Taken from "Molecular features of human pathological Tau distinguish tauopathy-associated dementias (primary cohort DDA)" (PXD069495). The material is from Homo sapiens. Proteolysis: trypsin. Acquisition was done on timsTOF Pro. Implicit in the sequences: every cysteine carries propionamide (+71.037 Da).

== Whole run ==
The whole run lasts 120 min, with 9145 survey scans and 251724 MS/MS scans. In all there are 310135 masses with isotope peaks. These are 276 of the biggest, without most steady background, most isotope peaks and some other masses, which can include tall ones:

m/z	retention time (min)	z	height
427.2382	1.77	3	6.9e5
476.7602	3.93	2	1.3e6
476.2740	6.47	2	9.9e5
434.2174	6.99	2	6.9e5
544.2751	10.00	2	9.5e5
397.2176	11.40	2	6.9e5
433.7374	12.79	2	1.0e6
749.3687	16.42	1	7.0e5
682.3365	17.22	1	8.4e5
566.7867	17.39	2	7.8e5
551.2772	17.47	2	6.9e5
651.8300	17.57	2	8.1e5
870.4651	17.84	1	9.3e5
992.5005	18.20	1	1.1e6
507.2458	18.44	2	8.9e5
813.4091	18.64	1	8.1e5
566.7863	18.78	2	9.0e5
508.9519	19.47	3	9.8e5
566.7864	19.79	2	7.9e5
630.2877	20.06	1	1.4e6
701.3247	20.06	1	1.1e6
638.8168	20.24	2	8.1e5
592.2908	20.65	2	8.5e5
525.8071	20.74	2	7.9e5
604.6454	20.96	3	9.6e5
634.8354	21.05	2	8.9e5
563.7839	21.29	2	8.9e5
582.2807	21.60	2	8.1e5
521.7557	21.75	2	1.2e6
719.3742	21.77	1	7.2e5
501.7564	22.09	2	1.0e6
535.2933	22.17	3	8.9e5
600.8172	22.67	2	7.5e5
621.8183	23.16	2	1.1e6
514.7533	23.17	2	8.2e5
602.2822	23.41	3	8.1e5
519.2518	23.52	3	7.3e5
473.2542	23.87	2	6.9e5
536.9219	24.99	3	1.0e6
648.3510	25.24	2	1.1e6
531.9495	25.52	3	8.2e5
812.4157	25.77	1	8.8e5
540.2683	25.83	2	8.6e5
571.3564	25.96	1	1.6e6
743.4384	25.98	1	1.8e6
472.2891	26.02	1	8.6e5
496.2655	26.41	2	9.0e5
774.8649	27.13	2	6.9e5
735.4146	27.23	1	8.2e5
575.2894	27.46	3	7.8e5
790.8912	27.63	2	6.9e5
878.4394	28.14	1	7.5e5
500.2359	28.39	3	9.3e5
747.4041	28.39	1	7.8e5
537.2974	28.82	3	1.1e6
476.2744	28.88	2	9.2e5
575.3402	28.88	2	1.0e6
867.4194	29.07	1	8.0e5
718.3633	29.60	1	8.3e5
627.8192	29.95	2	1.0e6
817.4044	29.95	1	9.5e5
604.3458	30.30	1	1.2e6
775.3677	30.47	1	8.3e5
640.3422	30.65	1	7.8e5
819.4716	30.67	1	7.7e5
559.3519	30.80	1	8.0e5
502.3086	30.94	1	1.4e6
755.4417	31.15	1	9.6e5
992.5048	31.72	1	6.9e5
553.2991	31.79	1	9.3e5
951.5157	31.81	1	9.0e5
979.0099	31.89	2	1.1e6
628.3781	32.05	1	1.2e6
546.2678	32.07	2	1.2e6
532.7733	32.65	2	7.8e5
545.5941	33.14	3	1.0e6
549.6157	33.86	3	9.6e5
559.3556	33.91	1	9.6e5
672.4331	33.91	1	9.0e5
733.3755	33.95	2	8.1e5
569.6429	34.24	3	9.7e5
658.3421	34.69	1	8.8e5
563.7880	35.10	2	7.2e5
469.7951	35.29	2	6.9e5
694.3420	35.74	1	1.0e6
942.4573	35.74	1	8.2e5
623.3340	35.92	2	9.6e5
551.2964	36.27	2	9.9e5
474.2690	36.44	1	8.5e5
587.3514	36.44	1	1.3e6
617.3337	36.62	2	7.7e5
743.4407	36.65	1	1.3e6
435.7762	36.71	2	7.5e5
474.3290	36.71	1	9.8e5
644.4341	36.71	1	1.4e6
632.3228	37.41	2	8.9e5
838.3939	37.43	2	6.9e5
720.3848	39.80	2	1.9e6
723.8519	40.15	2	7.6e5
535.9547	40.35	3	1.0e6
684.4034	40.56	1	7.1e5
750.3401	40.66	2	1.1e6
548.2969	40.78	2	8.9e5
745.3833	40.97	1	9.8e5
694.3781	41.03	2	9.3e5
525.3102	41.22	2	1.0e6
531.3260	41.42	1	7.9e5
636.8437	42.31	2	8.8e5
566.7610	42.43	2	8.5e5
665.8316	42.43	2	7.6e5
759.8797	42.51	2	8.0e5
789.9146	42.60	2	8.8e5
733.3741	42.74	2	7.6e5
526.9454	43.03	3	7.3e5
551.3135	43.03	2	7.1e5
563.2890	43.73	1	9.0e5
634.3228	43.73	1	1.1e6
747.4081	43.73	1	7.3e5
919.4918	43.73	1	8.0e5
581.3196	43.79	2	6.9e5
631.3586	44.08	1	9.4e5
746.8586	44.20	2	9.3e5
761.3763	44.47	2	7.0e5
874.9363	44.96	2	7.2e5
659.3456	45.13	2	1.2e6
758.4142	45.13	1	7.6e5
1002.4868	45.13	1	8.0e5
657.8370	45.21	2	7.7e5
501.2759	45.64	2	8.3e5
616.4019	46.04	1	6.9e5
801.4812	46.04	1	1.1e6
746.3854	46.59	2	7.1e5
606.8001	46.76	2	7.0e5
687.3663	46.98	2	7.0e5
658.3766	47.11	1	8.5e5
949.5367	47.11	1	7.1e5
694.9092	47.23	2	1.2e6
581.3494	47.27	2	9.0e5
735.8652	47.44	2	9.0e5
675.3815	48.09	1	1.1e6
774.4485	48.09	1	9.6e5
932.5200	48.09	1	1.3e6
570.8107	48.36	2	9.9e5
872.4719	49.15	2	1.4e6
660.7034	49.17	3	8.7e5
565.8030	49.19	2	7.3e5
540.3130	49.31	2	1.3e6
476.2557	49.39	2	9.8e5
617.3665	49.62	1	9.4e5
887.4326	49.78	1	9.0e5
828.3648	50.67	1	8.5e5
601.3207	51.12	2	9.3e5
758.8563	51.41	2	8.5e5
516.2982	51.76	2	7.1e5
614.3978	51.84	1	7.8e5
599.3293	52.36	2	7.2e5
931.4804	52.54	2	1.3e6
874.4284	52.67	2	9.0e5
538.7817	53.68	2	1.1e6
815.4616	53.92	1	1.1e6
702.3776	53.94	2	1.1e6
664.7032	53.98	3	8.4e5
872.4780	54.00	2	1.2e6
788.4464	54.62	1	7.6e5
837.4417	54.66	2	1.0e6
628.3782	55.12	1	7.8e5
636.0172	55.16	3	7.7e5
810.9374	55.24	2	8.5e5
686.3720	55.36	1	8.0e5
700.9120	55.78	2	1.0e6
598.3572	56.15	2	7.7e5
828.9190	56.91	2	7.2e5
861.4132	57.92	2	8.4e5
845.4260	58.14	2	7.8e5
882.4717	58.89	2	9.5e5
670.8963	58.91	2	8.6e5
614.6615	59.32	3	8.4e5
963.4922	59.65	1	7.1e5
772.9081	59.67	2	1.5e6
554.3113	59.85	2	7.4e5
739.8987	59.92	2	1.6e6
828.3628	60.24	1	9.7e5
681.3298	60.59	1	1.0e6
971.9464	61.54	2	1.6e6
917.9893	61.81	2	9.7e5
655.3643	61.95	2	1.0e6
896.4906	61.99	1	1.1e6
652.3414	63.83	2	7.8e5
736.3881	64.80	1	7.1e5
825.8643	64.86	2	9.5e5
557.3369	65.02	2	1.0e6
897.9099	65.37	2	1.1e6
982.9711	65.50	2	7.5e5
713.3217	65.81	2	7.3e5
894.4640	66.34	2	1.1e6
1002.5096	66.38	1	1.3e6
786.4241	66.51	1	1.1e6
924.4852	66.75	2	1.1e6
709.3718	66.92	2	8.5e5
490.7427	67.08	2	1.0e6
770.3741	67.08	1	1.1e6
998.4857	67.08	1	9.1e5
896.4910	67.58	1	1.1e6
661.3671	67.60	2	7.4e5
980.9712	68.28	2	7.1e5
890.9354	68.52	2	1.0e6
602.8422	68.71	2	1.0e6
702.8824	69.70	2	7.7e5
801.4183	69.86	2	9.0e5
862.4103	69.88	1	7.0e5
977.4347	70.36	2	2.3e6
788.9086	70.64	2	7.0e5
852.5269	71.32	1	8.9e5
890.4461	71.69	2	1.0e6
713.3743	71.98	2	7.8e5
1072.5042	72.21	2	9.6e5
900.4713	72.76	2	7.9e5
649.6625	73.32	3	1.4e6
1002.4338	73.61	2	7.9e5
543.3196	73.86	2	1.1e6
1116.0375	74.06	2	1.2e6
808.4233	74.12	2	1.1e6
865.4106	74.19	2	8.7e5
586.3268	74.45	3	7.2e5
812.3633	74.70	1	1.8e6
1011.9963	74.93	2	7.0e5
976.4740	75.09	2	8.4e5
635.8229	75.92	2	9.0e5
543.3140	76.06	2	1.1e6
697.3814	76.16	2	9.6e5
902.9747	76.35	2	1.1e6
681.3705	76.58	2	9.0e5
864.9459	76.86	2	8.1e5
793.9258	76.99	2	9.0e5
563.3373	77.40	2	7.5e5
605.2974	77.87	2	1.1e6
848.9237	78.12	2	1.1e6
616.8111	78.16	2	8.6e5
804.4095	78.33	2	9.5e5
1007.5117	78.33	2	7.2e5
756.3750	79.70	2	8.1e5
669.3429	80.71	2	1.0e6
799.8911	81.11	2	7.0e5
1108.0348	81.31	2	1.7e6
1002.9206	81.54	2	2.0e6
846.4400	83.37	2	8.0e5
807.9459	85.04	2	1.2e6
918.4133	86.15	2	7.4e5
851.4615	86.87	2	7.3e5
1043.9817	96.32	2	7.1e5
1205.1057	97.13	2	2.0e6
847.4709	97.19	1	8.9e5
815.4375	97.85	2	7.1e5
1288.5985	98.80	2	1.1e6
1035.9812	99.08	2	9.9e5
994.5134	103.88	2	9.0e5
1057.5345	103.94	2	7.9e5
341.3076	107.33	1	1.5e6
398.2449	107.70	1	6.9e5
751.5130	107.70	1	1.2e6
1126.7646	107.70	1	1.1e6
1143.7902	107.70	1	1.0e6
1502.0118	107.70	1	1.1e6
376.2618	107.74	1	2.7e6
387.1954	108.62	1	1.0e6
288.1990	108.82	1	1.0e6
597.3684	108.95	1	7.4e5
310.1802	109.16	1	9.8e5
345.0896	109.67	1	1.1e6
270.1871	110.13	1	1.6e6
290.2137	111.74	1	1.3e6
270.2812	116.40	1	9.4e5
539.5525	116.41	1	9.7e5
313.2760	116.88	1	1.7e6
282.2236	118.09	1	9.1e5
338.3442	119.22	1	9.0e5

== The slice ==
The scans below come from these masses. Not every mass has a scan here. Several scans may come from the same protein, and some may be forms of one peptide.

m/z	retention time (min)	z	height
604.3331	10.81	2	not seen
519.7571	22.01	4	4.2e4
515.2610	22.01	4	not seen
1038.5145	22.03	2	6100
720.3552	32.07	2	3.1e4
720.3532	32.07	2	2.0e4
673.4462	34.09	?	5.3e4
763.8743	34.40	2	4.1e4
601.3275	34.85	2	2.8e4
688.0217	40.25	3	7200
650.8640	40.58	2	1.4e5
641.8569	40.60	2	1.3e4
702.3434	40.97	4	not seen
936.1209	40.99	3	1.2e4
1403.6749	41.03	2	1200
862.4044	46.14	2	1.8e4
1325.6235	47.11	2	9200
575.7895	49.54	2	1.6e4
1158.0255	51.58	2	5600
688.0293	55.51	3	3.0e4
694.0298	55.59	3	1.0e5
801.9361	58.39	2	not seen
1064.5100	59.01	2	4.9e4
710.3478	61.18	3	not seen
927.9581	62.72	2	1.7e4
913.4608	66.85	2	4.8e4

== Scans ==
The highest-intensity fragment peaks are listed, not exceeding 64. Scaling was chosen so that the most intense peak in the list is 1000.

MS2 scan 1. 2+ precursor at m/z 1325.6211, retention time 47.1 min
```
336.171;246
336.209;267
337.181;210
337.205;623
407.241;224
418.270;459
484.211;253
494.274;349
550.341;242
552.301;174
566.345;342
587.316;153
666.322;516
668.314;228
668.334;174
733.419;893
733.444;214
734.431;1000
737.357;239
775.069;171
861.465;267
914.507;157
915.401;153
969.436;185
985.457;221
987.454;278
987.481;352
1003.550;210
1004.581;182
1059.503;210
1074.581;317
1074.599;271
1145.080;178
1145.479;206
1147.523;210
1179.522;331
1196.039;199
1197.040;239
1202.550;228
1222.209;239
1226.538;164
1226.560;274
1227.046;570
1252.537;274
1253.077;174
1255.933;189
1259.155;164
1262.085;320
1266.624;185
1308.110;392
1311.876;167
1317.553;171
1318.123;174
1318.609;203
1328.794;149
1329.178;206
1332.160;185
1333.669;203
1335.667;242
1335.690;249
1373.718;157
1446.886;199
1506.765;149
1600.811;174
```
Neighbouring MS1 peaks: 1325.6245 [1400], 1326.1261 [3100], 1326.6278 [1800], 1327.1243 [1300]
ID: VVHASGDASYSAGDSGDAAAQPAFTGIK, 99%
Peak annotations: 733.419 is y7, 666.322 is b7, 418.270 is y4, 494.274 is b5, 987.454 is b10, 1226.560 is y26++, 1074.599 is y11, 336.209 is b3, 737.357 is b8, 1202.550 is b13, 407.241 is b4, 1003.550 is y10, 1333.669 is y14, 1196.039 is b26++, 969.436 is b10-H2O, 1317.553 is b14, 914.507 is y9-H2O, 587.316 is int. PAFTGI

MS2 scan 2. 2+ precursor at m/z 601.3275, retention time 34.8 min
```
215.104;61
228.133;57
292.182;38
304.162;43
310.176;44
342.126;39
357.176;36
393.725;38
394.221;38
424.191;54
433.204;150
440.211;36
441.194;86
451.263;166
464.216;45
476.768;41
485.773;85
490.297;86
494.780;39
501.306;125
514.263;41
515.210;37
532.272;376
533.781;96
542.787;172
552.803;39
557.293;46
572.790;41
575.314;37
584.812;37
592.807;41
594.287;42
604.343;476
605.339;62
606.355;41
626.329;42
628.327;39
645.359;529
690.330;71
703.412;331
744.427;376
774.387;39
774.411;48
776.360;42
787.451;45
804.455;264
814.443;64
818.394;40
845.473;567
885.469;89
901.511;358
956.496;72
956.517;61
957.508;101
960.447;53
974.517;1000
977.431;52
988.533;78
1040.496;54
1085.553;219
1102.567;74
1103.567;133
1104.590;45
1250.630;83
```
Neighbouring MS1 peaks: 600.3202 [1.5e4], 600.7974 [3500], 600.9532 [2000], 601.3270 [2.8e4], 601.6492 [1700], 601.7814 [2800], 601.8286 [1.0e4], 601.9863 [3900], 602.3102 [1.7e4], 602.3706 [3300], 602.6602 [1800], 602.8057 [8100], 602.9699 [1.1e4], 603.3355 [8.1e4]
ID: VQETVLVEER, 99%
Peak annotations: 974.517 is y8, 845.473 is y7, 645.359 is y5, 532.272 is y4, 744.427 is y6, 1085.553 is y9-NH3, 542.787 is y9-H2O++, 433.204 is y3, 441.194 is b4-NH3, 1102.567 is y9, 956.496 is y8-H2O, 228.133 is b2, 557.293 is b5, 304.162 is y2, 514.263 is y4-H2O, 592.807 is precursor-NH3++, 628.327 is y5-NH3, 357.176 is b3, 440.211 is b4-H2O

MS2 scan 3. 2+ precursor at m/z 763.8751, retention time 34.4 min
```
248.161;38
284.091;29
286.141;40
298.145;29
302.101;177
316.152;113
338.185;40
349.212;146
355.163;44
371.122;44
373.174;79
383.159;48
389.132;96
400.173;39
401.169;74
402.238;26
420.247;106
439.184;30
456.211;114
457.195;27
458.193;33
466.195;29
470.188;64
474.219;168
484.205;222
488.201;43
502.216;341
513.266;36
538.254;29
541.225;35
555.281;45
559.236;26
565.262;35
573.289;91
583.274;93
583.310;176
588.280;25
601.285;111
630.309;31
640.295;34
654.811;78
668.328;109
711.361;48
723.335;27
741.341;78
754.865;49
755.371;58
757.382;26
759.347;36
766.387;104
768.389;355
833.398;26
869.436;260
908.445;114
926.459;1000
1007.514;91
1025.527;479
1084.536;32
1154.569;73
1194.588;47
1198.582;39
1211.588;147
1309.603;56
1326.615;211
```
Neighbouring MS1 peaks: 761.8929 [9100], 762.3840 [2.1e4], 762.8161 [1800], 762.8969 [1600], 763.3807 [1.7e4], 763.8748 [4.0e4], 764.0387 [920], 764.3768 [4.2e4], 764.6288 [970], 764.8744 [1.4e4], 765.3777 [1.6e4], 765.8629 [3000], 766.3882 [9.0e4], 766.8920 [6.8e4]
ID: SLDGEVGTGQYATTK, 99%
Peak annotations: 926.459 is y9, 1025.527 is y10, 768.389 is y7, 502.216 is b5, 869.436 is y8, 484.205 is b5-H2O, 1326.615 is y13, 302.101 is int. DGE, 583.310 is y5, 474.219 is a5, 1211.588 is y12, 349.212 is y3, 908.445 is y9-H2O, 316.152 is b3, 601.285 is b6, 420.247 is y4, 583.274 is b6-H2O, 573.289 is a6, 1007.514 is y10-H2O, 373.174 is b4, 654.811 is y13-H2O++, 741.341 is b8-H2O, 401.169 is int. DGEV, 1154.569 is y11, 755.371 is precursor-NH3++, 1309.603 is y13-NH3, 754.865 is precursor-H2O++, 711.361 is y6, 355.163 is b4-H2O, 286.141 is int. LDG, 248.161 is y2, 759.347 is b8, 513.266 is y10++, 640.295 is b7-H2O, 284.091 is int. DGE-H2O, 298.145 is b3-H2O, 402.238 is y4-H2O

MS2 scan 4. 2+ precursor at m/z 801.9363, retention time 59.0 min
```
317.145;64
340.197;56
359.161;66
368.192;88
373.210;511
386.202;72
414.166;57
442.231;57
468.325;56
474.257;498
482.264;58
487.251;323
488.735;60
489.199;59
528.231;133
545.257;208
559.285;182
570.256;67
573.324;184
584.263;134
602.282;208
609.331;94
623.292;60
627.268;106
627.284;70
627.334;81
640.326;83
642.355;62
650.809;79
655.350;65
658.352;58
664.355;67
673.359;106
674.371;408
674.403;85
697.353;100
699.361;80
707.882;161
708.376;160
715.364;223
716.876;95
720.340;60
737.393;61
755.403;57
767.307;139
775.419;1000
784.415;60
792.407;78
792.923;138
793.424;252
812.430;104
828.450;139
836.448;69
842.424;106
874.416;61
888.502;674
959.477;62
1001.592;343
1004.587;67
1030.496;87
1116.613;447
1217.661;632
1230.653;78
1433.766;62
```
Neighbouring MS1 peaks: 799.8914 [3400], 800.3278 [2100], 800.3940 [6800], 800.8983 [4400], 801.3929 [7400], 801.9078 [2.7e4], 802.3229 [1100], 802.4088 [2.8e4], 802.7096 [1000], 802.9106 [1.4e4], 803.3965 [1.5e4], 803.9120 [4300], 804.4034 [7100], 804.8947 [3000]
ID: GISQTN[Deamidated]LITTVTPEK, 99%
Peak annotations: 775.419 is y7, 888.502 is y8, 1217.661 is y11, 373.210 is y3, 474.257 is y4, 1116.613 is y10, 674.371 is y6, 1001.592 is y9, 487.251 is b5, 793.424 is precursor-NH3++, 715.364 is b7, 602.282 is b6, 573.324 is y5, 707.882 is y13-H2O++, 708.376 is y13-NH3++, 828.450 is b8, 792.923 is precursor-H2O++, 584.263 is b6-H2O, 673.359 is y12++, 697.353 is b7-H2O, 716.876 is y13++, 609.331 is y11++, 368.192 is b4-H2O, 1230.653 is b12, 386.202 is b4, 664.355 is y12-H2O++, 317.145 is int. SQT

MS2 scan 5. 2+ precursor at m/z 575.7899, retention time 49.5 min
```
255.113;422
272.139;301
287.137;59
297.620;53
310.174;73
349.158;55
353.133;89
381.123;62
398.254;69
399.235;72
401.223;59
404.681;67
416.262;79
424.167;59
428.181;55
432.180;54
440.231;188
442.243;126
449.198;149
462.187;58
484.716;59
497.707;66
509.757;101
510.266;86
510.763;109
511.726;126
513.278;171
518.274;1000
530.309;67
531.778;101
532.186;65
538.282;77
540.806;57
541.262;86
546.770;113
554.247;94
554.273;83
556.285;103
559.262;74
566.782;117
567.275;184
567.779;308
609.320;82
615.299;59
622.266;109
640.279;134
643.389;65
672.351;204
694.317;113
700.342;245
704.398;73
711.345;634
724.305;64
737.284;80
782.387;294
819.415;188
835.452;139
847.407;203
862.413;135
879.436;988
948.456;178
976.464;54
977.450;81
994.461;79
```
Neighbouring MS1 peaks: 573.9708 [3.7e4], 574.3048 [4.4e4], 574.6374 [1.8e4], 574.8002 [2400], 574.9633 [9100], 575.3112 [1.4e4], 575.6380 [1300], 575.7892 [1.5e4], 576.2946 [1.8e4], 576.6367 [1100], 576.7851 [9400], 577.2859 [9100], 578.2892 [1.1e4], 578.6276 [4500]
ID: DRPAPYFER, 99%
Peak annotations: 518.274 is y8++, 879.436 is y7, 711.345 is y5, 255.113 is b2-NH3, 272.139 is b2, 782.387 is y6, 700.342 is b6, 672.351 is a6, 847.407 is b7, 819.415 is a7, 440.231 is b4, 567.275 is precursor-NH3++, 948.456 is a8, 862.413 is y7-NH3, 566.782 is precursor-H2O++, 694.317 is y5-NH3, 509.757 is y8-NH3++, 287.137 is y2-NH3, 976.464 is b8

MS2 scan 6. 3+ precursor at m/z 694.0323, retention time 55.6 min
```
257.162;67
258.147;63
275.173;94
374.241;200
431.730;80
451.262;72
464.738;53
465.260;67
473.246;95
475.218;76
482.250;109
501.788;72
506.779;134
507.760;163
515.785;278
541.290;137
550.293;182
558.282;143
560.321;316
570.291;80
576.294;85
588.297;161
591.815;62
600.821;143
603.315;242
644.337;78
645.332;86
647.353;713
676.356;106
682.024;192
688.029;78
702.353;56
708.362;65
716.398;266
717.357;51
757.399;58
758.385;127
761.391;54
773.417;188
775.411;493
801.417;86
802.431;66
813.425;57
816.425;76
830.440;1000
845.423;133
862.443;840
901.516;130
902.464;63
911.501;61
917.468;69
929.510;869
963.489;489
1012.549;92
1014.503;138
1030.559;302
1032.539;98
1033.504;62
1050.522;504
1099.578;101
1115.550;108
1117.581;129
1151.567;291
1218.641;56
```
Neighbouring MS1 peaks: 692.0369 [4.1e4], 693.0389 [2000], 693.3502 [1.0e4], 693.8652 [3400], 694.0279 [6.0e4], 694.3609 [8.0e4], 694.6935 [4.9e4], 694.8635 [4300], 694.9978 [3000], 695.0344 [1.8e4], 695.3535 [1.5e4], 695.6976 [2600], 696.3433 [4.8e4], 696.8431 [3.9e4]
ID: KPTEFIGGVTSTSQSWVQK, 99%
Peak annotations: 830.440 is b8, 929.510 is b9, 862.443 is y7, 647.353 is y5, 1050.522 is y9, 775.411 is y6, 963.489 is y8, 560.321 is y4, 1030.559 is b10, 1151.567 is y10, 515.785 is b10++, 716.398 is b6, 603.315 is b5, 374.241 is y3, 773.417 is b7, 550.293 is b11-H2O++, 600.821 is b12-H2O++, 506.779 is b10-H2O++, 845.423 is y7-NH3, 901.516 is a9, 1117.581 is b11, 758.385 is y6-NH3, 482.250 is y8++, 1099.578 is b11-H2O, 473.246 is y8-H2O++, 275.173 is y2, 1012.549 is b10-H2O, 645.332 is y12-H2O++, 576.294 is y10++, 431.730 is y7++, 644.337 is b13-H2O++, 688.029 is precursor-H2O+++, 475.218 is int. PTEF, 465.260 is b9++, 257.162 is y2-H2O, 708.362 is b14-H2O++, 258.147 is y2-NH3, 1033.504 is y9-NH3, 911.501 is b9-H2O, 757.399 is y6-H2O, 813.425 is b8-NH3, 1218.641 is b12

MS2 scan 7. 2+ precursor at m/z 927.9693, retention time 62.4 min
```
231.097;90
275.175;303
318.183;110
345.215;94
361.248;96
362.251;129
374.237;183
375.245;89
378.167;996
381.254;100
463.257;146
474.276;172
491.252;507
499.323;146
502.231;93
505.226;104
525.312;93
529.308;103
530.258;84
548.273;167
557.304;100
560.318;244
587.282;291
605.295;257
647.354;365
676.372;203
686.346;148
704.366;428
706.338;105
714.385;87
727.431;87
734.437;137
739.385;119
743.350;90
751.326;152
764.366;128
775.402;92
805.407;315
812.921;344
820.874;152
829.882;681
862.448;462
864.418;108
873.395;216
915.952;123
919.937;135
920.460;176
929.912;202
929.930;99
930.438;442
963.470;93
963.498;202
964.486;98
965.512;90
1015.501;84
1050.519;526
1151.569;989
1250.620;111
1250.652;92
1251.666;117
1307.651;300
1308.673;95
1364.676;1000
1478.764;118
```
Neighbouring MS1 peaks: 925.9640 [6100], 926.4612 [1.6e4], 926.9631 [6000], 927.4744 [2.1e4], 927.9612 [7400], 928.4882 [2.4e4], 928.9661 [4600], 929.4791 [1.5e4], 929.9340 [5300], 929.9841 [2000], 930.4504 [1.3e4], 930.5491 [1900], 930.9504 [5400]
Against scan 6, the neutral mass is about 225.15 Da lighter. Recurring here: scan 6's y3, y4, y5, y6, y7, y8, y9 and y10. Shifted by that mass: that scan's b5 to 378.167 (b3 here), b6 to 491.252 (b4 here), b7 to 548.273 (b5 here), b8 to 605.295 (b6 here), b9 to 704.366 (b7 here).
ID: TEFIGGVTSTSQSWVQK, 99%
Peak annotations: 1364.676 is y13, 378.167 is b3, 1151.569 is y10, 1050.519 is y9, 491.252 is b4, 862.448 is y7, 704.366 is b7, 647.354 is y5, 812.921 is y15++, 805.407 is b8, 275.175 is y2, 1307.651 is y12, 587.282 is b6-H2O, 605.295 is b6, 560.318 is y4, 676.372 is a7, 963.498 is y8, 374.237 is y3, 548.273 is b5, 686.346 is b7-H2O, 463.257 is a4, 739.385 is y14++, 1251.666 is y11 isotope, 318.183 is int. FIG, 775.402 is y6, 1250.652 is y11, 231.097 is b2, 530.258 is b5-H2O

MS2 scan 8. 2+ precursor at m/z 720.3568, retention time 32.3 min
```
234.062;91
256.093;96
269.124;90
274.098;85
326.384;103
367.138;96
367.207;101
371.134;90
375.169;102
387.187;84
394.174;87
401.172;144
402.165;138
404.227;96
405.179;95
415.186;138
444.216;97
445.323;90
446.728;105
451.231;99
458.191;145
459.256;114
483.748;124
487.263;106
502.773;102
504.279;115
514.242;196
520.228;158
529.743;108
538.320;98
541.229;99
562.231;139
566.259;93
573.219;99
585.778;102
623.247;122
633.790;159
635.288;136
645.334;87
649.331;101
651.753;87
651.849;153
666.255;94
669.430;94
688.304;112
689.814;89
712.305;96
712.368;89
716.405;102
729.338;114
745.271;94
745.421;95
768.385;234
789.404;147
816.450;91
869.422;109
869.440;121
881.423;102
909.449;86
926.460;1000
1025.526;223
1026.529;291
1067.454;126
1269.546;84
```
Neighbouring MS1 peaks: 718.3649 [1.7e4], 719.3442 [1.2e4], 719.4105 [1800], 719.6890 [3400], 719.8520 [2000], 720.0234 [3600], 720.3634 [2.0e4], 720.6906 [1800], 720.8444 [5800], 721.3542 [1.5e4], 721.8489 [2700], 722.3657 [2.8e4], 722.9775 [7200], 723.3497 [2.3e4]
Against scan 3, this peptide measures about 87.04 Da lighter. The peaks in common include scan 3's y7, y8, y9 and y10. Moved by the same mass: that scan's b5 to 415.186 (b4 here), b6 to 514.242 (b5 here).
ID: LDGEVGTGQYATTK, 90%
Peak annotations: 926.460 is y9, 768.385 is y7, 1025.526 is y10, 514.242 is b5, 415.186 is b4, 869.440 is y8, 729.338 is b8, 909.449 is y9-NH3, 387.187 is a4

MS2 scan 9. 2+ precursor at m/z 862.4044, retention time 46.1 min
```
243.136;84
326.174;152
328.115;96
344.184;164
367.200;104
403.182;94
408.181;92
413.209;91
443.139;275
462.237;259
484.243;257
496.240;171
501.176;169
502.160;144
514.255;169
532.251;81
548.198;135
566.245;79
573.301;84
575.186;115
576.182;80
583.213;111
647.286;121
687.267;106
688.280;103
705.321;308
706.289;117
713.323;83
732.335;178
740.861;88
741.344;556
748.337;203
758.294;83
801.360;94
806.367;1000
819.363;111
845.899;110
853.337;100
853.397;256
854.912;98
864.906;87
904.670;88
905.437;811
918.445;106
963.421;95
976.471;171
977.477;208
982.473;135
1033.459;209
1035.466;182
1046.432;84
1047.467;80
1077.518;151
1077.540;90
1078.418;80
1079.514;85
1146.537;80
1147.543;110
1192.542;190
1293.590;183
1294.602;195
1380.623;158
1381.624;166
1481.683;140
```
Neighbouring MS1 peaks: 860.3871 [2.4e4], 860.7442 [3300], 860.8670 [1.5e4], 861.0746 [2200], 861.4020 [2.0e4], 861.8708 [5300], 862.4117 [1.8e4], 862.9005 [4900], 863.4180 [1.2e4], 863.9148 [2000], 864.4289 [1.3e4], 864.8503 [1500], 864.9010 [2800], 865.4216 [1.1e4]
ID: LETSTDTAVTNEWEK, 99%
Peak annotations: 806.367 is y6, 905.437 is y7, 741.344 is y13++, 705.321 is y5, 462.237 is y3, 853.397 is precursor-H2O++, 977.477 is y8 isotope, 748.337 is b7, 1294.602 is y11 isotope, 1192.542 is y10, 1293.590 is y11, 732.335 is y13-H2O++, 976.471 is y8, 514.255 is b5-H2O, 1381.624 is y12 isotope, 344.184 is b3, 1380.623 is y12, 326.174 is b3-H2O, 1077.518 is y9, 1481.683 is y13, 647.286 is b6, 819.363 is b8, 918.445 is b9, 688.280 is y5-NH3, 801.360 is b8-H2O, 413.209 is b4-H2O, 243.136 is b2, 532.251 is b5

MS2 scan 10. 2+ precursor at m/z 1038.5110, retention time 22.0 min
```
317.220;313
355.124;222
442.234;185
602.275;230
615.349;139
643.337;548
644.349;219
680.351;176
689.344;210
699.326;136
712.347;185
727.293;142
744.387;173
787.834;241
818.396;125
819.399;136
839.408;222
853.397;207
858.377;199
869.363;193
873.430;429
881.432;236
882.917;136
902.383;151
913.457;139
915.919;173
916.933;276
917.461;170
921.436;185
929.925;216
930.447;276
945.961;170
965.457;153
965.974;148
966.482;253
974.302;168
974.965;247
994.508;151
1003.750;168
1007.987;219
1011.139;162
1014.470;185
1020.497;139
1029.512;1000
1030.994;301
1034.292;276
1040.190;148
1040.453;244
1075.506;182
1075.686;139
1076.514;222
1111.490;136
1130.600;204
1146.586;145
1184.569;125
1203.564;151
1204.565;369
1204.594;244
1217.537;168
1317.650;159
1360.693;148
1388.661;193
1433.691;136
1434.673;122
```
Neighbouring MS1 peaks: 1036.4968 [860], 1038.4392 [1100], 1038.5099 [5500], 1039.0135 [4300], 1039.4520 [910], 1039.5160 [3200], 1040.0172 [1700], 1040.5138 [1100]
ID: GKEGSALTEGAKEEGGEEVAK, 99%
Peak annotations: 1029.512 is precursor-H2O++, 643.337 is b7, 873.430 is b9, 317.220 is y3, 930.447 is b10, 881.432 is y18++, 1076.514 is y10 isotope, 929.925 is b19++, 689.344 is y7, 921.436 is b19-NH3++, 1075.506 is y10, 744.387 is b8, 945.961 is y19++, 965.457 is b20++, 1203.564 is y12, 1146.586 is y11, 615.349 is a7, 1433.691 is y14, 818.396 is y8

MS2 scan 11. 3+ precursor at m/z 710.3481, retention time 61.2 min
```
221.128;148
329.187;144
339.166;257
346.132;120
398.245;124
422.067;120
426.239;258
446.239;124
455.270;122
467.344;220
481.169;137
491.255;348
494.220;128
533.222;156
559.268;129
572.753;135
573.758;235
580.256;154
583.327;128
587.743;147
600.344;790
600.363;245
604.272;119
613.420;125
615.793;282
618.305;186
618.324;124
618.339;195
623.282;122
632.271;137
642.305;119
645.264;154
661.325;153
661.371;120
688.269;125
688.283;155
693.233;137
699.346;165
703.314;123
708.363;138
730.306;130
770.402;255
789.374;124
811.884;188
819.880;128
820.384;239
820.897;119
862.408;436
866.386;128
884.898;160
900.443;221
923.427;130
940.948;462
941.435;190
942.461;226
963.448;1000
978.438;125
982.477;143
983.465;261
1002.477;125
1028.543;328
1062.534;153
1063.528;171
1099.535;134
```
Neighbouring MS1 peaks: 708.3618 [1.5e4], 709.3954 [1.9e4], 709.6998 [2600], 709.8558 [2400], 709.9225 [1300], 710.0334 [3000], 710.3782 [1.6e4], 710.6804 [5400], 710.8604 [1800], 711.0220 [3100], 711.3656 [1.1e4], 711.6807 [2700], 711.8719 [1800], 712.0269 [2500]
ID: TFLETSTDTAVTN[Deamidated]EWEKR, 75% / other, 25%
Peak annotations: 963.448 is y7, 940.948 is y16++, 862.408 is y6, 491.255 is b4, 820.384 is y14++ isotope, 618.339 is y4, 661.325 is b6-H2O, 1062.534 is y8, 221.128 is a2, 819.880 is y14++, 978.438 is b9-H2O

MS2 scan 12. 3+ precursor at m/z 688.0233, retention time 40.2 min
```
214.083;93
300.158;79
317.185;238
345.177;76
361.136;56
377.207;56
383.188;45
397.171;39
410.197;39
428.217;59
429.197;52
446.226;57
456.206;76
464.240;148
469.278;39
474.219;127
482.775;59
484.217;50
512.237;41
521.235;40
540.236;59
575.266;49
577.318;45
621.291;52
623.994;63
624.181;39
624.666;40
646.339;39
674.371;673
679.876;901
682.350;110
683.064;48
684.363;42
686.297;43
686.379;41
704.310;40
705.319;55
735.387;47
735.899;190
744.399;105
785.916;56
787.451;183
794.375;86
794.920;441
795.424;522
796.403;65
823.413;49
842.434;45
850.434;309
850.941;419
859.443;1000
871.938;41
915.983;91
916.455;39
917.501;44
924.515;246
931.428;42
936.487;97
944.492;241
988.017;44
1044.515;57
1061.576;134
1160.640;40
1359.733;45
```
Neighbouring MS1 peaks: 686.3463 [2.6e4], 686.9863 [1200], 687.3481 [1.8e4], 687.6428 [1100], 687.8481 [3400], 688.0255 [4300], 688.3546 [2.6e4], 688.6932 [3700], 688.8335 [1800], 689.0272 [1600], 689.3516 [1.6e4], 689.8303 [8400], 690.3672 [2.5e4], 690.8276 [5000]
ID: SSGIETEPTVHHLPLSTEK, 99%
Peak annotations: 859.443 is y15++, 679.876 is y12++, 674.371 is y6, 795.424 is y14++ isotope, 794.920 is y14++, 850.941 is y15-H2O++ isotope, 850.434 is y15-H2O++, 924.515 is y8, 944.492 is y17++, 787.451 is y7, 464.240 is y4, 1061.576 is y9, 474.219 is b5, 682.350 is precursor-NH3+++, 744.399 is y13++, 214.083 is b3-H2O, 915.983 is y16++, 300.158 is int. GIE, 456.206 is b5-H2O, 345.177 is b4, 446.226 is y4-H2O, 377.207 is y3, 785.916 is y14-H2O++, 429.197 is int. TEPT, 575.266 is b6, 735.387 is y13-H2O++, 577.318 is y5, 988.017 is y18++, 686.297 is b7-H2O, 704.310 is b7, 1160.640 is y10

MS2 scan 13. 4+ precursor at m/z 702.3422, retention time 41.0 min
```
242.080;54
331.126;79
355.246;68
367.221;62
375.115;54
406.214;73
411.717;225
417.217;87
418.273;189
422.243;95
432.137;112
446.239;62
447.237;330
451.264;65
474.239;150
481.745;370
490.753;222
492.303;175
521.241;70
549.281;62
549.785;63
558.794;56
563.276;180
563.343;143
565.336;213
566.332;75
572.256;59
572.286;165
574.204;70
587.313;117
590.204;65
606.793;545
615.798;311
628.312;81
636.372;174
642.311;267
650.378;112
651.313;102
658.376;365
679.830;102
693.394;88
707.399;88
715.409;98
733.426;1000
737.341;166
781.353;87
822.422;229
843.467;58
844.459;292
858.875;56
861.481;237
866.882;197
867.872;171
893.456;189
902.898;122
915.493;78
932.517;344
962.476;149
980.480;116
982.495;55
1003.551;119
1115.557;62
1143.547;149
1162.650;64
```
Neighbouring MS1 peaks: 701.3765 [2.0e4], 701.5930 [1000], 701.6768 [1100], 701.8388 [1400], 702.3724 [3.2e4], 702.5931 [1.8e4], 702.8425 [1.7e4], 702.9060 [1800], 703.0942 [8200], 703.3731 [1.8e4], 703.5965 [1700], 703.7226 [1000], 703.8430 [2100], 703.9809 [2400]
Against scan 1, the neutral mass is about 156.11 Da heavier. The peaks in common include scan 1's y4, y7 and y10. Shifted by that mass: scan 1's b4 to 563.343 (b5 here), b5 to 650.378 (b6 here), b7 to 822.422 (b8 here), b8 to 893.456 (b9 here), b10 to 1143.547 (b11 here).
ID: RVVHASGDASYSAGDSGDAAAQPAFTGIK, 99%
Peak annotations: 733.426 is y7, 606.793 is b12-H2O++, 481.745 is b10-H2O++, 932.517 is y9, 447.237 is b9++, 615.798 is b12++, 844.459 is y8-NH3, 642.311 is b13-H2O++, 861.481 is y8, 822.422 is b8, 411.717 is b8++, 490.753 is b10++, 565.336 is y5, 866.882 is b18++, 418.273 is y4, 893.456 is b9, 563.276 is b11-H2O++, 492.303 is b4, 636.372 is y6, 737.341 is b15++, 572.286 is b11++, 474.239 is int. PAFTG, 1143.547 is b11, 962.476 is b10-H2O, 563.343 is b5, 1003.551 is y10, 980.480 is b10, 650.378 is b6, 679.830 is b14++, 651.313 is b13++, 715.409 is y7-H2O, 422.243 is y8-H2O++, 707.399 is b7, 417.217 is int. PAFT, 331.126 is int. ASGD, 915.493 is y9-NH3, 355.246 is b3, 367.221 is y7++, 1115.557 is a11, 843.467 is y8-H2O, 375.115 is int. DSGD

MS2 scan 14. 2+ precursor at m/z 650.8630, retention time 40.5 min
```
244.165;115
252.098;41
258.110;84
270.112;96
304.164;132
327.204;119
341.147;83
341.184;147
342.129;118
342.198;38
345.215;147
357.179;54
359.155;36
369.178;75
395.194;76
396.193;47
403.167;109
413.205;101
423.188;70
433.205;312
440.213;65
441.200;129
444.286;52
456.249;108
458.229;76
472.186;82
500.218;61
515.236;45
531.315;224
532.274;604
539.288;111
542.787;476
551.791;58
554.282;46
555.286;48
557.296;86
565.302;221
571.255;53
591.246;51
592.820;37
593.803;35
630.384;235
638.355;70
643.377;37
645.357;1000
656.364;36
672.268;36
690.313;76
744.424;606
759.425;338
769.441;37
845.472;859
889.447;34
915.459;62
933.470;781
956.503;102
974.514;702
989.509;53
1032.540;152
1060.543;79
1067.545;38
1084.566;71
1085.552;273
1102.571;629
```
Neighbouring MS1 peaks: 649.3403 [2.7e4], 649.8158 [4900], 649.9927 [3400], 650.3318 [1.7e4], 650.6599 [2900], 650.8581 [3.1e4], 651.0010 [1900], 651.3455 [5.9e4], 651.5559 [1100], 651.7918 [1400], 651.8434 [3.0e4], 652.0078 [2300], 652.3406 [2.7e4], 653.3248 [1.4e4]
Compared with scan 2, the neutral mass is about 99.07 Da heavier. The peaks in common include that scan's y2, y3, y4, y5, y6, y7, y8 and y9. Moved by the same mass: that scan's b2 to 327.204 (b3 here), b3 to 456.249 (b4 here), b5 to 656.364 (b6 here).
ID: VVQETVLVEER, 99%
Peak annotations: 645.357 is y5, 845.472 is y7, 974.514 is y8, 1102.571 is y9, 744.424 is y6, 532.274 is y4, 542.787 is y9-H2O++, 433.205 is y3, 1085.552 is y9-NH3, 304.164 is y2, 327.204 is b3, 539.288 is b5-H2O, 456.249 is b4, 956.503 is y8-H2O, 557.296 is b5, 258.110 is int. QE, 341.147 is int. QET-H2O, 458.229 is int. VQET, 1084.566 is y9-H2O, 638.355 is b6-H2O, 551.791 is y9++, 357.179 is int. VQE, 592.820 is y10-NH3++, 769.441 is b7, 359.155 is int. QET, 656.364 is b6

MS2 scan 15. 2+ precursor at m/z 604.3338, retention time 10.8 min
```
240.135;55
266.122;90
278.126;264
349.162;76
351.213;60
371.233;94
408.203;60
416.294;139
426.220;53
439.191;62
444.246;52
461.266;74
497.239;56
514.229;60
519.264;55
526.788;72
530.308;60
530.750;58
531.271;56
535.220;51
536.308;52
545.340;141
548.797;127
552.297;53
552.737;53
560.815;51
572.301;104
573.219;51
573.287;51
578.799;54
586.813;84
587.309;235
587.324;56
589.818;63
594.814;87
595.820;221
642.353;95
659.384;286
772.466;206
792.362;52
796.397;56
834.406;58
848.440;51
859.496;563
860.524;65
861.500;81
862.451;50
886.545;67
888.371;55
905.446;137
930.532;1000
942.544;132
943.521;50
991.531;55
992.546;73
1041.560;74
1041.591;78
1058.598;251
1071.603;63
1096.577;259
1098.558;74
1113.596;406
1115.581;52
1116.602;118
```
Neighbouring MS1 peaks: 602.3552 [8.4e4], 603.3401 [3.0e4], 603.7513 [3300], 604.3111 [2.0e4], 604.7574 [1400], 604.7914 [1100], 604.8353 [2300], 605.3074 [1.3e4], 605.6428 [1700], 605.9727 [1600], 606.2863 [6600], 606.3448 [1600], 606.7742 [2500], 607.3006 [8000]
ID: HQT[Dehydrated]NISELKR, 85% / HQTNIS[Dehydrated]ELKR, 5%
Peak annotations, taking the likeliest candidate: 859.496 is y7, 595.820 is precursor-NH3++, 545.340 is y4, 416.294 is y3, 905.446 is b8, 942.544 is y8, 266.122 is b2, 349.162 is b3, 526.788 is y9-H2O++, 792.362 is b7

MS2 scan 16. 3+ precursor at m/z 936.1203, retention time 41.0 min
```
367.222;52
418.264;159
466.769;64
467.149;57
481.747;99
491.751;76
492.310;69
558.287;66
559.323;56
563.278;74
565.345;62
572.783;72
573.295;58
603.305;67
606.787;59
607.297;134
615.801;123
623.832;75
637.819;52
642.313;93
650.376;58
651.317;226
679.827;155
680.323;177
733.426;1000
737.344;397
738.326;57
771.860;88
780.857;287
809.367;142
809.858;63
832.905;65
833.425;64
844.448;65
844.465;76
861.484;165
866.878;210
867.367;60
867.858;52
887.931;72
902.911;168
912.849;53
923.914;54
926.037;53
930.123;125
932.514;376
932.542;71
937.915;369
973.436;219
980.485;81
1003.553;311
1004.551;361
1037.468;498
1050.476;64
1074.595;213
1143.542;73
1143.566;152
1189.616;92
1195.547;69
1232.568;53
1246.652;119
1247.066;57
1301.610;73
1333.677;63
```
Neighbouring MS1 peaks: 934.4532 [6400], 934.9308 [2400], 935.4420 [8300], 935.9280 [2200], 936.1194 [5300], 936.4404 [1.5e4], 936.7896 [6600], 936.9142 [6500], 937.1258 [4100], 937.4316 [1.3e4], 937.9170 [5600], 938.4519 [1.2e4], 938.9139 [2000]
The same neutral mass as scan 13, at another charge and at about the same time. Recurring here: scan 13's b18++, y4, y5, y7, y7++, y8, y9 and y10.
ID: RVVHASGDASYSAGDSGDAAAQPAFTGIK, 99%
Peak annotations: 733.426 is y7, 1037.468 is b22++, 737.344 is b15++, 932.514 is y9, 937.915 is b20++, 1004.551 is y10 isotope, 1003.553 is y10, 780.857 is b16++, 651.317 is b13++, 973.436 is b21++, 1074.595 is y11, 866.878 is b18++, 680.323 is b14++ isotope, 861.484 is y8, 418.264 is y4, 679.827 is b14++, 809.367 is b17++, 930.123 is precursor-H2O+++, 615.801 is b12++, 1246.652 is y13, 481.747 is b10-H2O++, 642.313 is b13-H2O++, 1189.616 is y12, 771.860 is b16-H2O++, 980.485 is b10, 844.465 is y8-NH3, 623.832 is y13++, 563.278 is b11-H2O++, 1143.542 is b11, 1301.610 is b13, 492.310 is b4, 466.769 is y9++, 1050.476 is y22++, 1333.677 is y14, 565.345 is y5, 606.787 is b12-H2O++, 650.376 is b6, 367.222 is y7++

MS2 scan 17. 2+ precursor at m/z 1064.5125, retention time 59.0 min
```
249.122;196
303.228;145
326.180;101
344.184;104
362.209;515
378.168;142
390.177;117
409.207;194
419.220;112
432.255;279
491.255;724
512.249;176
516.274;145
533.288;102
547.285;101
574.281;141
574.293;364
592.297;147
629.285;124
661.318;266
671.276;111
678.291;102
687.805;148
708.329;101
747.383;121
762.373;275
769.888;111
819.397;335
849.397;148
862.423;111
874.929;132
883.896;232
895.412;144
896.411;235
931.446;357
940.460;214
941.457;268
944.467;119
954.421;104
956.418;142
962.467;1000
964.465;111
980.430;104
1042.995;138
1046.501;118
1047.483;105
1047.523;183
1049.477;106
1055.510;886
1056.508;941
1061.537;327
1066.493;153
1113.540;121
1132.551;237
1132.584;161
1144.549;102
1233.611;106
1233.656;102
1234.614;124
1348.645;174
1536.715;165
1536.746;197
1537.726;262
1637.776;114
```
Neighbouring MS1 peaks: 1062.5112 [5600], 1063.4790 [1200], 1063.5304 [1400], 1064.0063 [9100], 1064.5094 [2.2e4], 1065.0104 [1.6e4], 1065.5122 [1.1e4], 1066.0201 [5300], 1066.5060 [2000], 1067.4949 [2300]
ID: TFLETSTDTAVTNEWEKR, 99%
Peak annotations: 962.467 is y7, 1055.510 is precursor-H2O++, 491.255 is b4, 362.209 is b3, 574.293 is b5-H2O, 931.446 is y16-H2O++, 819.397 is y14++, 1061.537 is y8, 432.255 is y3, 762.373 is b7-H2O, 661.318 is b6-H2O, 1537.726 is y13 isotope, 883.896 is y15++, 940.460 is y16++, 249.122 is b2, 1348.645 is y11, 1536.715 is y13, 1132.584 is y9, 592.297 is b5, 895.412 is b8, 1234.614 is y10 isotope, 747.383 is y5, 944.467 is y7-H2O, 1637.776 is y14, 1049.477 is b10-H2O, 1233.611 is y10, 344.184 is int. LET

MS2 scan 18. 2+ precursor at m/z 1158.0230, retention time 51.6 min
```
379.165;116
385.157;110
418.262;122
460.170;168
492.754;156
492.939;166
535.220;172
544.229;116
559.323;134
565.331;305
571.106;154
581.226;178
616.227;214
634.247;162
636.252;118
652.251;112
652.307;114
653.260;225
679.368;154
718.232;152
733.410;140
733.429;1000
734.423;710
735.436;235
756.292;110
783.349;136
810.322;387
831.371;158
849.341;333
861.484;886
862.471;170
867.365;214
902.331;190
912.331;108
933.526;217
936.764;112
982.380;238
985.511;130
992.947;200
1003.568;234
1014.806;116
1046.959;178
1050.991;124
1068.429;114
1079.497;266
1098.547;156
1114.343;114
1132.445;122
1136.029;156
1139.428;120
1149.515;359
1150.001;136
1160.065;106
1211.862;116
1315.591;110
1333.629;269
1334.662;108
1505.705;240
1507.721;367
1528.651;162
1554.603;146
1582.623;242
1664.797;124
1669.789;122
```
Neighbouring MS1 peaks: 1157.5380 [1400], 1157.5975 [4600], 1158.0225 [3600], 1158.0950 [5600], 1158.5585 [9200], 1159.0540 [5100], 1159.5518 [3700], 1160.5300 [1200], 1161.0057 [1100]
Against scan 1, this peptide measures about 335.20 Da lighter. The peaks in common include scan 1's y4, y7 and y10. Moved by the same mass: scan 1's b10 to 652.251 (b7 here), b13 to 867.365 (b10 here).
ID: ASGDASYSAGDSGDAAAQPAFTGIK, 90%
Peak annotations: 733.429 is y7, 861.484 is y8, 810.322 is b9, 1149.515 is precursor-NH3++, 849.341 is b10-H2O, 565.331 is y5, 1582.623 is b18, 1505.705 is y16, 982.380 is b11, 1003.568 is y10, 867.365 is b10, 992.947 is y21++, 634.247 is b7-H2O, 418.262 is y4, 652.251 is b7

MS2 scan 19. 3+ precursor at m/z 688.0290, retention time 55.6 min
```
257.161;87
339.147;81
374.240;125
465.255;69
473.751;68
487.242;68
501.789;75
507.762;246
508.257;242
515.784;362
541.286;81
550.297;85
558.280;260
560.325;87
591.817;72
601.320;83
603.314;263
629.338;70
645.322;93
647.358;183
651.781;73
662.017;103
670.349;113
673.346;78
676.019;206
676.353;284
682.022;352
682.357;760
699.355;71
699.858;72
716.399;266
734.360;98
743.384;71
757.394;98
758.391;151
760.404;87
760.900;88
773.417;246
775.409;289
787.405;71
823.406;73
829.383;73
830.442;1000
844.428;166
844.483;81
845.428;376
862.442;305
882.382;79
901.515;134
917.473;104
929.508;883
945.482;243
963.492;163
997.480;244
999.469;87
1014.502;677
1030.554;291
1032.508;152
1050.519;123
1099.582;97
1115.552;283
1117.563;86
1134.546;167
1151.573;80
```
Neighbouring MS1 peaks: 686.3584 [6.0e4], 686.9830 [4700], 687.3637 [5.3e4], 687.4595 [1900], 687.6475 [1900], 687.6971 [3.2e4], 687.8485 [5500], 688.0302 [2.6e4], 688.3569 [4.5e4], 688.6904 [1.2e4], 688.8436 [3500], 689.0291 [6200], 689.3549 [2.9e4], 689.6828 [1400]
Relative to scan 6, the neutral mass is about 18.01 Da lighter. Shared peaks include that scan's b10, b10++, y3, y4, y5, y6, y7 and y8. Shifted by that mass: scan 6's b11 to 1099.582, y9 to 1032.508.
ID: KPTEFIGGVTS[Dehydrated]TSQSWVQK, 80% / KPTEFIGGVTST[Dehydrated]SQSWVQK, 5% / other, 15%
Peak annotations, taking the likeliest candidate: 830.442 is b8, 929.508 is b9, 682.357 is precursor-NH3+++, 1014.502 is y9-H2O, 845.428 is y7-NH3, 515.784 is b10++, 682.022 is precursor-H2O+++, 862.442 is y7, 1030.554 is b10, 775.409 is y6, 1115.552 is y10-H2O, 716.399 is b6, 603.314 is b5, 558.280 is y10-H2O++, 507.762 is y9-H2O++, 773.417 is b7, 945.482 is y8-H2O, 647.358 is y5, 844.428 is y7-H2O, 963.492 is y8, 1032.508 is y9, 758.391 is y6-NH3, 901.515 is a9, 374.240 is y3, 757.394 is y6-H2O, 1099.582 is b11, 645.322 is y12++, 257.161 is y2-H2O, 560.325 is y4, 550.297 is b11++, 541.286 is b11-H2O++, 591.817 is b12-H2O++, 699.858 is b14-NH3++, 699.355 is b14-H2O++, 629.338 is y5-H2O, 465.255 is b9++

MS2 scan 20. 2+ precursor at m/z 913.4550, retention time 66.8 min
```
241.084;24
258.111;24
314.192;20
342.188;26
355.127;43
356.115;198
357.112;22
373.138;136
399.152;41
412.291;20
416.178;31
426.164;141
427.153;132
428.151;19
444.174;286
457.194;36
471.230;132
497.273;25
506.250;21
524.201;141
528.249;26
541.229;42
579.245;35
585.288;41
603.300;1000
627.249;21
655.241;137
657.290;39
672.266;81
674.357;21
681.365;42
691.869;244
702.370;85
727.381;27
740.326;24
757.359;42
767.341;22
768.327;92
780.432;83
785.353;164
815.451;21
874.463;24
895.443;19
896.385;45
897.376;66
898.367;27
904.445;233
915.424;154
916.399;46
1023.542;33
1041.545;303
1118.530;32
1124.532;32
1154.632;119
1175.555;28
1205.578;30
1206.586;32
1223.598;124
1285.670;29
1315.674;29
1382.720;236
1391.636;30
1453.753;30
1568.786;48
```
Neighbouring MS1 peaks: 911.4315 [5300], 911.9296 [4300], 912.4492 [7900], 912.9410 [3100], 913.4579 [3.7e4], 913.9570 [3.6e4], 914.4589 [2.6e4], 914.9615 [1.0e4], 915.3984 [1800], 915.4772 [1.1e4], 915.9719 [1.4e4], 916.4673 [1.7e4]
ID: QEDAPMIEPLVPEETK, 99%
Peak annotations: 603.300 is y5, 1041.545 is y9, 444.174 is b4, 691.869 is y12++, 1382.720 is y12, 904.445 is precursor-H2O++, 356.115 is b3-NH3, 785.353 is b7, 426.164 is b4-H2O, 524.201 is b5-NH3, 655.241 is b6-NH3, 373.138 is b3, 427.153 is b4-NH3, 471.230 is int. PMIE, 1223.598 is b11, 1154.632 is y10, 768.327 is b7-NH3, 702.370 is y6, 672.266 is b6, 897.376 is b8-NH3, 1568.786 is y14, 896.385 is b8-H2O, 355.127 is b3-H2O, 757.359 is a7, 681.365 is int. PMIEPL, 541.229 is b5, 585.288 is y5-H2O, 457.194 is int. PEET, 1023.542 is y9-H2O, 1124.532 is b10, 1206.586 is b11-NH3, 416.178 is a4, 1453.753 is y13, 1205.578 is b11-H2O, 1285.670 is y11, 727.381 is y13++, 342.188 is int. PMI, 241.084 is b2-NH3, 258.111 is b2, 767.341 is b7-H2O, 506.250 is y4, 815.451 is y7

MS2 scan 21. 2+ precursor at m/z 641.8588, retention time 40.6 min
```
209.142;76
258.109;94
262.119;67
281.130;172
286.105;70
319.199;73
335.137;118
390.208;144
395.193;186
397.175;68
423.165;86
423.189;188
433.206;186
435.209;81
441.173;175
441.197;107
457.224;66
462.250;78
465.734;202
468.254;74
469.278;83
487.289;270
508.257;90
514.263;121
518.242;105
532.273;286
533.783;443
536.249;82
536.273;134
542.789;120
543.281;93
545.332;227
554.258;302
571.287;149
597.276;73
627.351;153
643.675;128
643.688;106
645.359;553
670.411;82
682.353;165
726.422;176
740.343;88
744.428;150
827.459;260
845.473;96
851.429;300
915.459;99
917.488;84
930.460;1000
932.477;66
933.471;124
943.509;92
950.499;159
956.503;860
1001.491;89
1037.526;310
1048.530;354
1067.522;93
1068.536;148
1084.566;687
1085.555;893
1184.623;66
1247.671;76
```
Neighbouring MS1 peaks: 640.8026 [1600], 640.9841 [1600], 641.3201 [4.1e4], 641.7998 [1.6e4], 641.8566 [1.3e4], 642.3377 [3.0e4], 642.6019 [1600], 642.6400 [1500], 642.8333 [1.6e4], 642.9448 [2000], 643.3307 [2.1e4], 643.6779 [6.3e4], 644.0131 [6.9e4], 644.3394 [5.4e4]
ID: unassigned

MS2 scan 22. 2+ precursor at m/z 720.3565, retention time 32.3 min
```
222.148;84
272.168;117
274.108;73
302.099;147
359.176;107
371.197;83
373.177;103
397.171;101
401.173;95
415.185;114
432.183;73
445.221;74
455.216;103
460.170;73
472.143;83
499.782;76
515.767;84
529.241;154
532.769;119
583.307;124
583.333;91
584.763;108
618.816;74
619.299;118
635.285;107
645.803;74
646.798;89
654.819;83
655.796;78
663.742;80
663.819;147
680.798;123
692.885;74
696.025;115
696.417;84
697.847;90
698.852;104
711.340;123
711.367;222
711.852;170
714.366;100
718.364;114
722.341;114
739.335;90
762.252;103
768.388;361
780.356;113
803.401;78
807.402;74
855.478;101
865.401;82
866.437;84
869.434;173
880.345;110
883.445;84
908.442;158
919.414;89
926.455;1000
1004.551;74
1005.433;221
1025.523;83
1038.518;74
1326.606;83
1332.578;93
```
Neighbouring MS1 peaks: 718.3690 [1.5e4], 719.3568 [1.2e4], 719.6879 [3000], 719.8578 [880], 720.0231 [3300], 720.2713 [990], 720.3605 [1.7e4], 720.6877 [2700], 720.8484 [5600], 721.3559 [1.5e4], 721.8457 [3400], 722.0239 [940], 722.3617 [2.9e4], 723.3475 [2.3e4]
The same precursor as scan 8 and at about the same time. The peaks in common include that scan's b4, y7, y8, y9 and y10.
ID: LDGEVGTGQYATTK, 99%
Peak annotations: 926.455 is y9, 768.388 is y7, 711.367 is y6, 869.434 is y8, 908.442 is y9-H2O, 302.099 is int. DGE, 583.307 is y5, 711.340 is precursor-H2O++, 415.185 is b4, 455.216 is y9-NH3++, 397.171 is b4-H2O, 1025.523 is y10, 1326.606 is y13

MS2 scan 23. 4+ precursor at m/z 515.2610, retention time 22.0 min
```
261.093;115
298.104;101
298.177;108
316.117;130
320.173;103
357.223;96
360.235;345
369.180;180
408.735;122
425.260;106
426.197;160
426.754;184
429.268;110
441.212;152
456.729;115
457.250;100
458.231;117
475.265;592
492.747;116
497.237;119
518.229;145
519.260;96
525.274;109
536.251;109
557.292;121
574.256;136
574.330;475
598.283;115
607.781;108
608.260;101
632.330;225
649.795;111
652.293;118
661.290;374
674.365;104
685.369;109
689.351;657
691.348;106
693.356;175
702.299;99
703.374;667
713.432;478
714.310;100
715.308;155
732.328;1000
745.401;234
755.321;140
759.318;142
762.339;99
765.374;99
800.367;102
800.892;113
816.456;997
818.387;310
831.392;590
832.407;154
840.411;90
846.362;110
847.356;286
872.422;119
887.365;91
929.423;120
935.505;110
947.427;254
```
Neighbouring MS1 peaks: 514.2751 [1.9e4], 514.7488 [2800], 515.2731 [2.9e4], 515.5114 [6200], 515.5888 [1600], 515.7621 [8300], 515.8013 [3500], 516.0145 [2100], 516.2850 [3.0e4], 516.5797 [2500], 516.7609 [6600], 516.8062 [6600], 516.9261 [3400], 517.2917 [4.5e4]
ID: GKEGSALT[Dehydrated]EGAKEEGGEEVAK, 15% / GKEGS[Dehydrated]ALTEGAKEEGGEEVAK, 10% / GKEGSALTE[Dehydrated]GAKEEGGEEVAK, 5% / GKE[Dehydrated]GSALTEGAKEEGGEEVAK, 5% / other, 65%
Peak annotations, taking the likeliest candidate: 689.351 is y7, 818.387 is y8, 947.427 is y9, 632.330 is y6, 441.212 is b5-H2O, 557.292 is y5-H2O, 929.423 is y9-H2O, 872.422 is y18++, 456.729 is b10++, 800.367 is y8-H2O

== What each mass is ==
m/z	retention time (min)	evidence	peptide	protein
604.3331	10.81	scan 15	HQT[Dehydrated]NISELKR (site uncertain)	EPB41L3
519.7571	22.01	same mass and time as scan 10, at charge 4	GKEGSALTEGAKEEGGEEVAK	EPB41L3
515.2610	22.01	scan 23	GKEGSALT[Dehydrated]EGAKEEGGEEVAK (only a guess)	EPB41L3, if the peptide is right
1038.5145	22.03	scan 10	GKEGSALTEGAKEEGGEEVAK	EPB41L3
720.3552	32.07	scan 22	LDGEVGTGQYATTK	EPB41L3
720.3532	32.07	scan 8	LDGEVGTGQYATTK	EPB41L3
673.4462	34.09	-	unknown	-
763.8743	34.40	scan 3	SLDGEVGTGQYATTK	EPB41L3
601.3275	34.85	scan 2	VQETVLVEER	EPB41L3
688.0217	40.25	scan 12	SSGIETEPTVHHLPLSTEK	EPB41L3
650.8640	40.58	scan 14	VVQETVLVEER	EPB41L3
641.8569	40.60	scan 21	unknown	-
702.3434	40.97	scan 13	RVVHASGDASYSAGDSGDAAAQPAFTGIK	EPB41L3
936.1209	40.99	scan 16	RVVHASGDASYSAGDSGDAAAQPAFTGIK	EPB41L3
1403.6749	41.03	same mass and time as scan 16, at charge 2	RVVHASGDASYSAGDSGDAAAQPAFTGIK	EPB41L3
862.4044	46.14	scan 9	LETSTDTAVTNEWEK	EPB41L3
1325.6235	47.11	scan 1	VVHASGDASYSAGDSGDAAAQPAFTGIK	EPB41L3
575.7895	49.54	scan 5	DRPAPYFER	EPB41L3
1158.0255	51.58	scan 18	ASGDASYSAGDSGDAAAQPAFTGIK	EPB41L3
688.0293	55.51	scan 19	KPTEFIGGVTS[Dehydrated]TSQSWVQK (site uncertain)	EPB41L3
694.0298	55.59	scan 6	KPTEFIGGVTSTSQSWVQK	EPB41L3
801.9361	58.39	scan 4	GISQTN[Deamidated]LITTVTPEK	EPB41L3
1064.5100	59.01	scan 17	TFLETSTDTAVTNEWEKR	EPB41L3
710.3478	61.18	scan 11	TFLETSTDTAVTN[Deamidated]EWEKR (uncertain)	EPB41L3, if the peptide is right
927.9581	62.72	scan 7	TEFIGGVTSTSQSWVQK	EPB41L3
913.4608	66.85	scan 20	QEDAPMIEPLVPEETK	EPB41L3

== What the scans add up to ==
- Scans 1, 2, 3, 4, 5, 6, 7, 8, 9, 10, 12, 13, 14, 15, 16, 17, 18, 19, 20 and 22: 17 peptides of Band 4.1-like protein 3 (EPB41L3, Q9Y2J2). These scans cover residues 424-432, 443-472, 731-758, 770-785, 807-825 and 832-911 of its 1087 residues. Scans 11 and 23 may belong here too.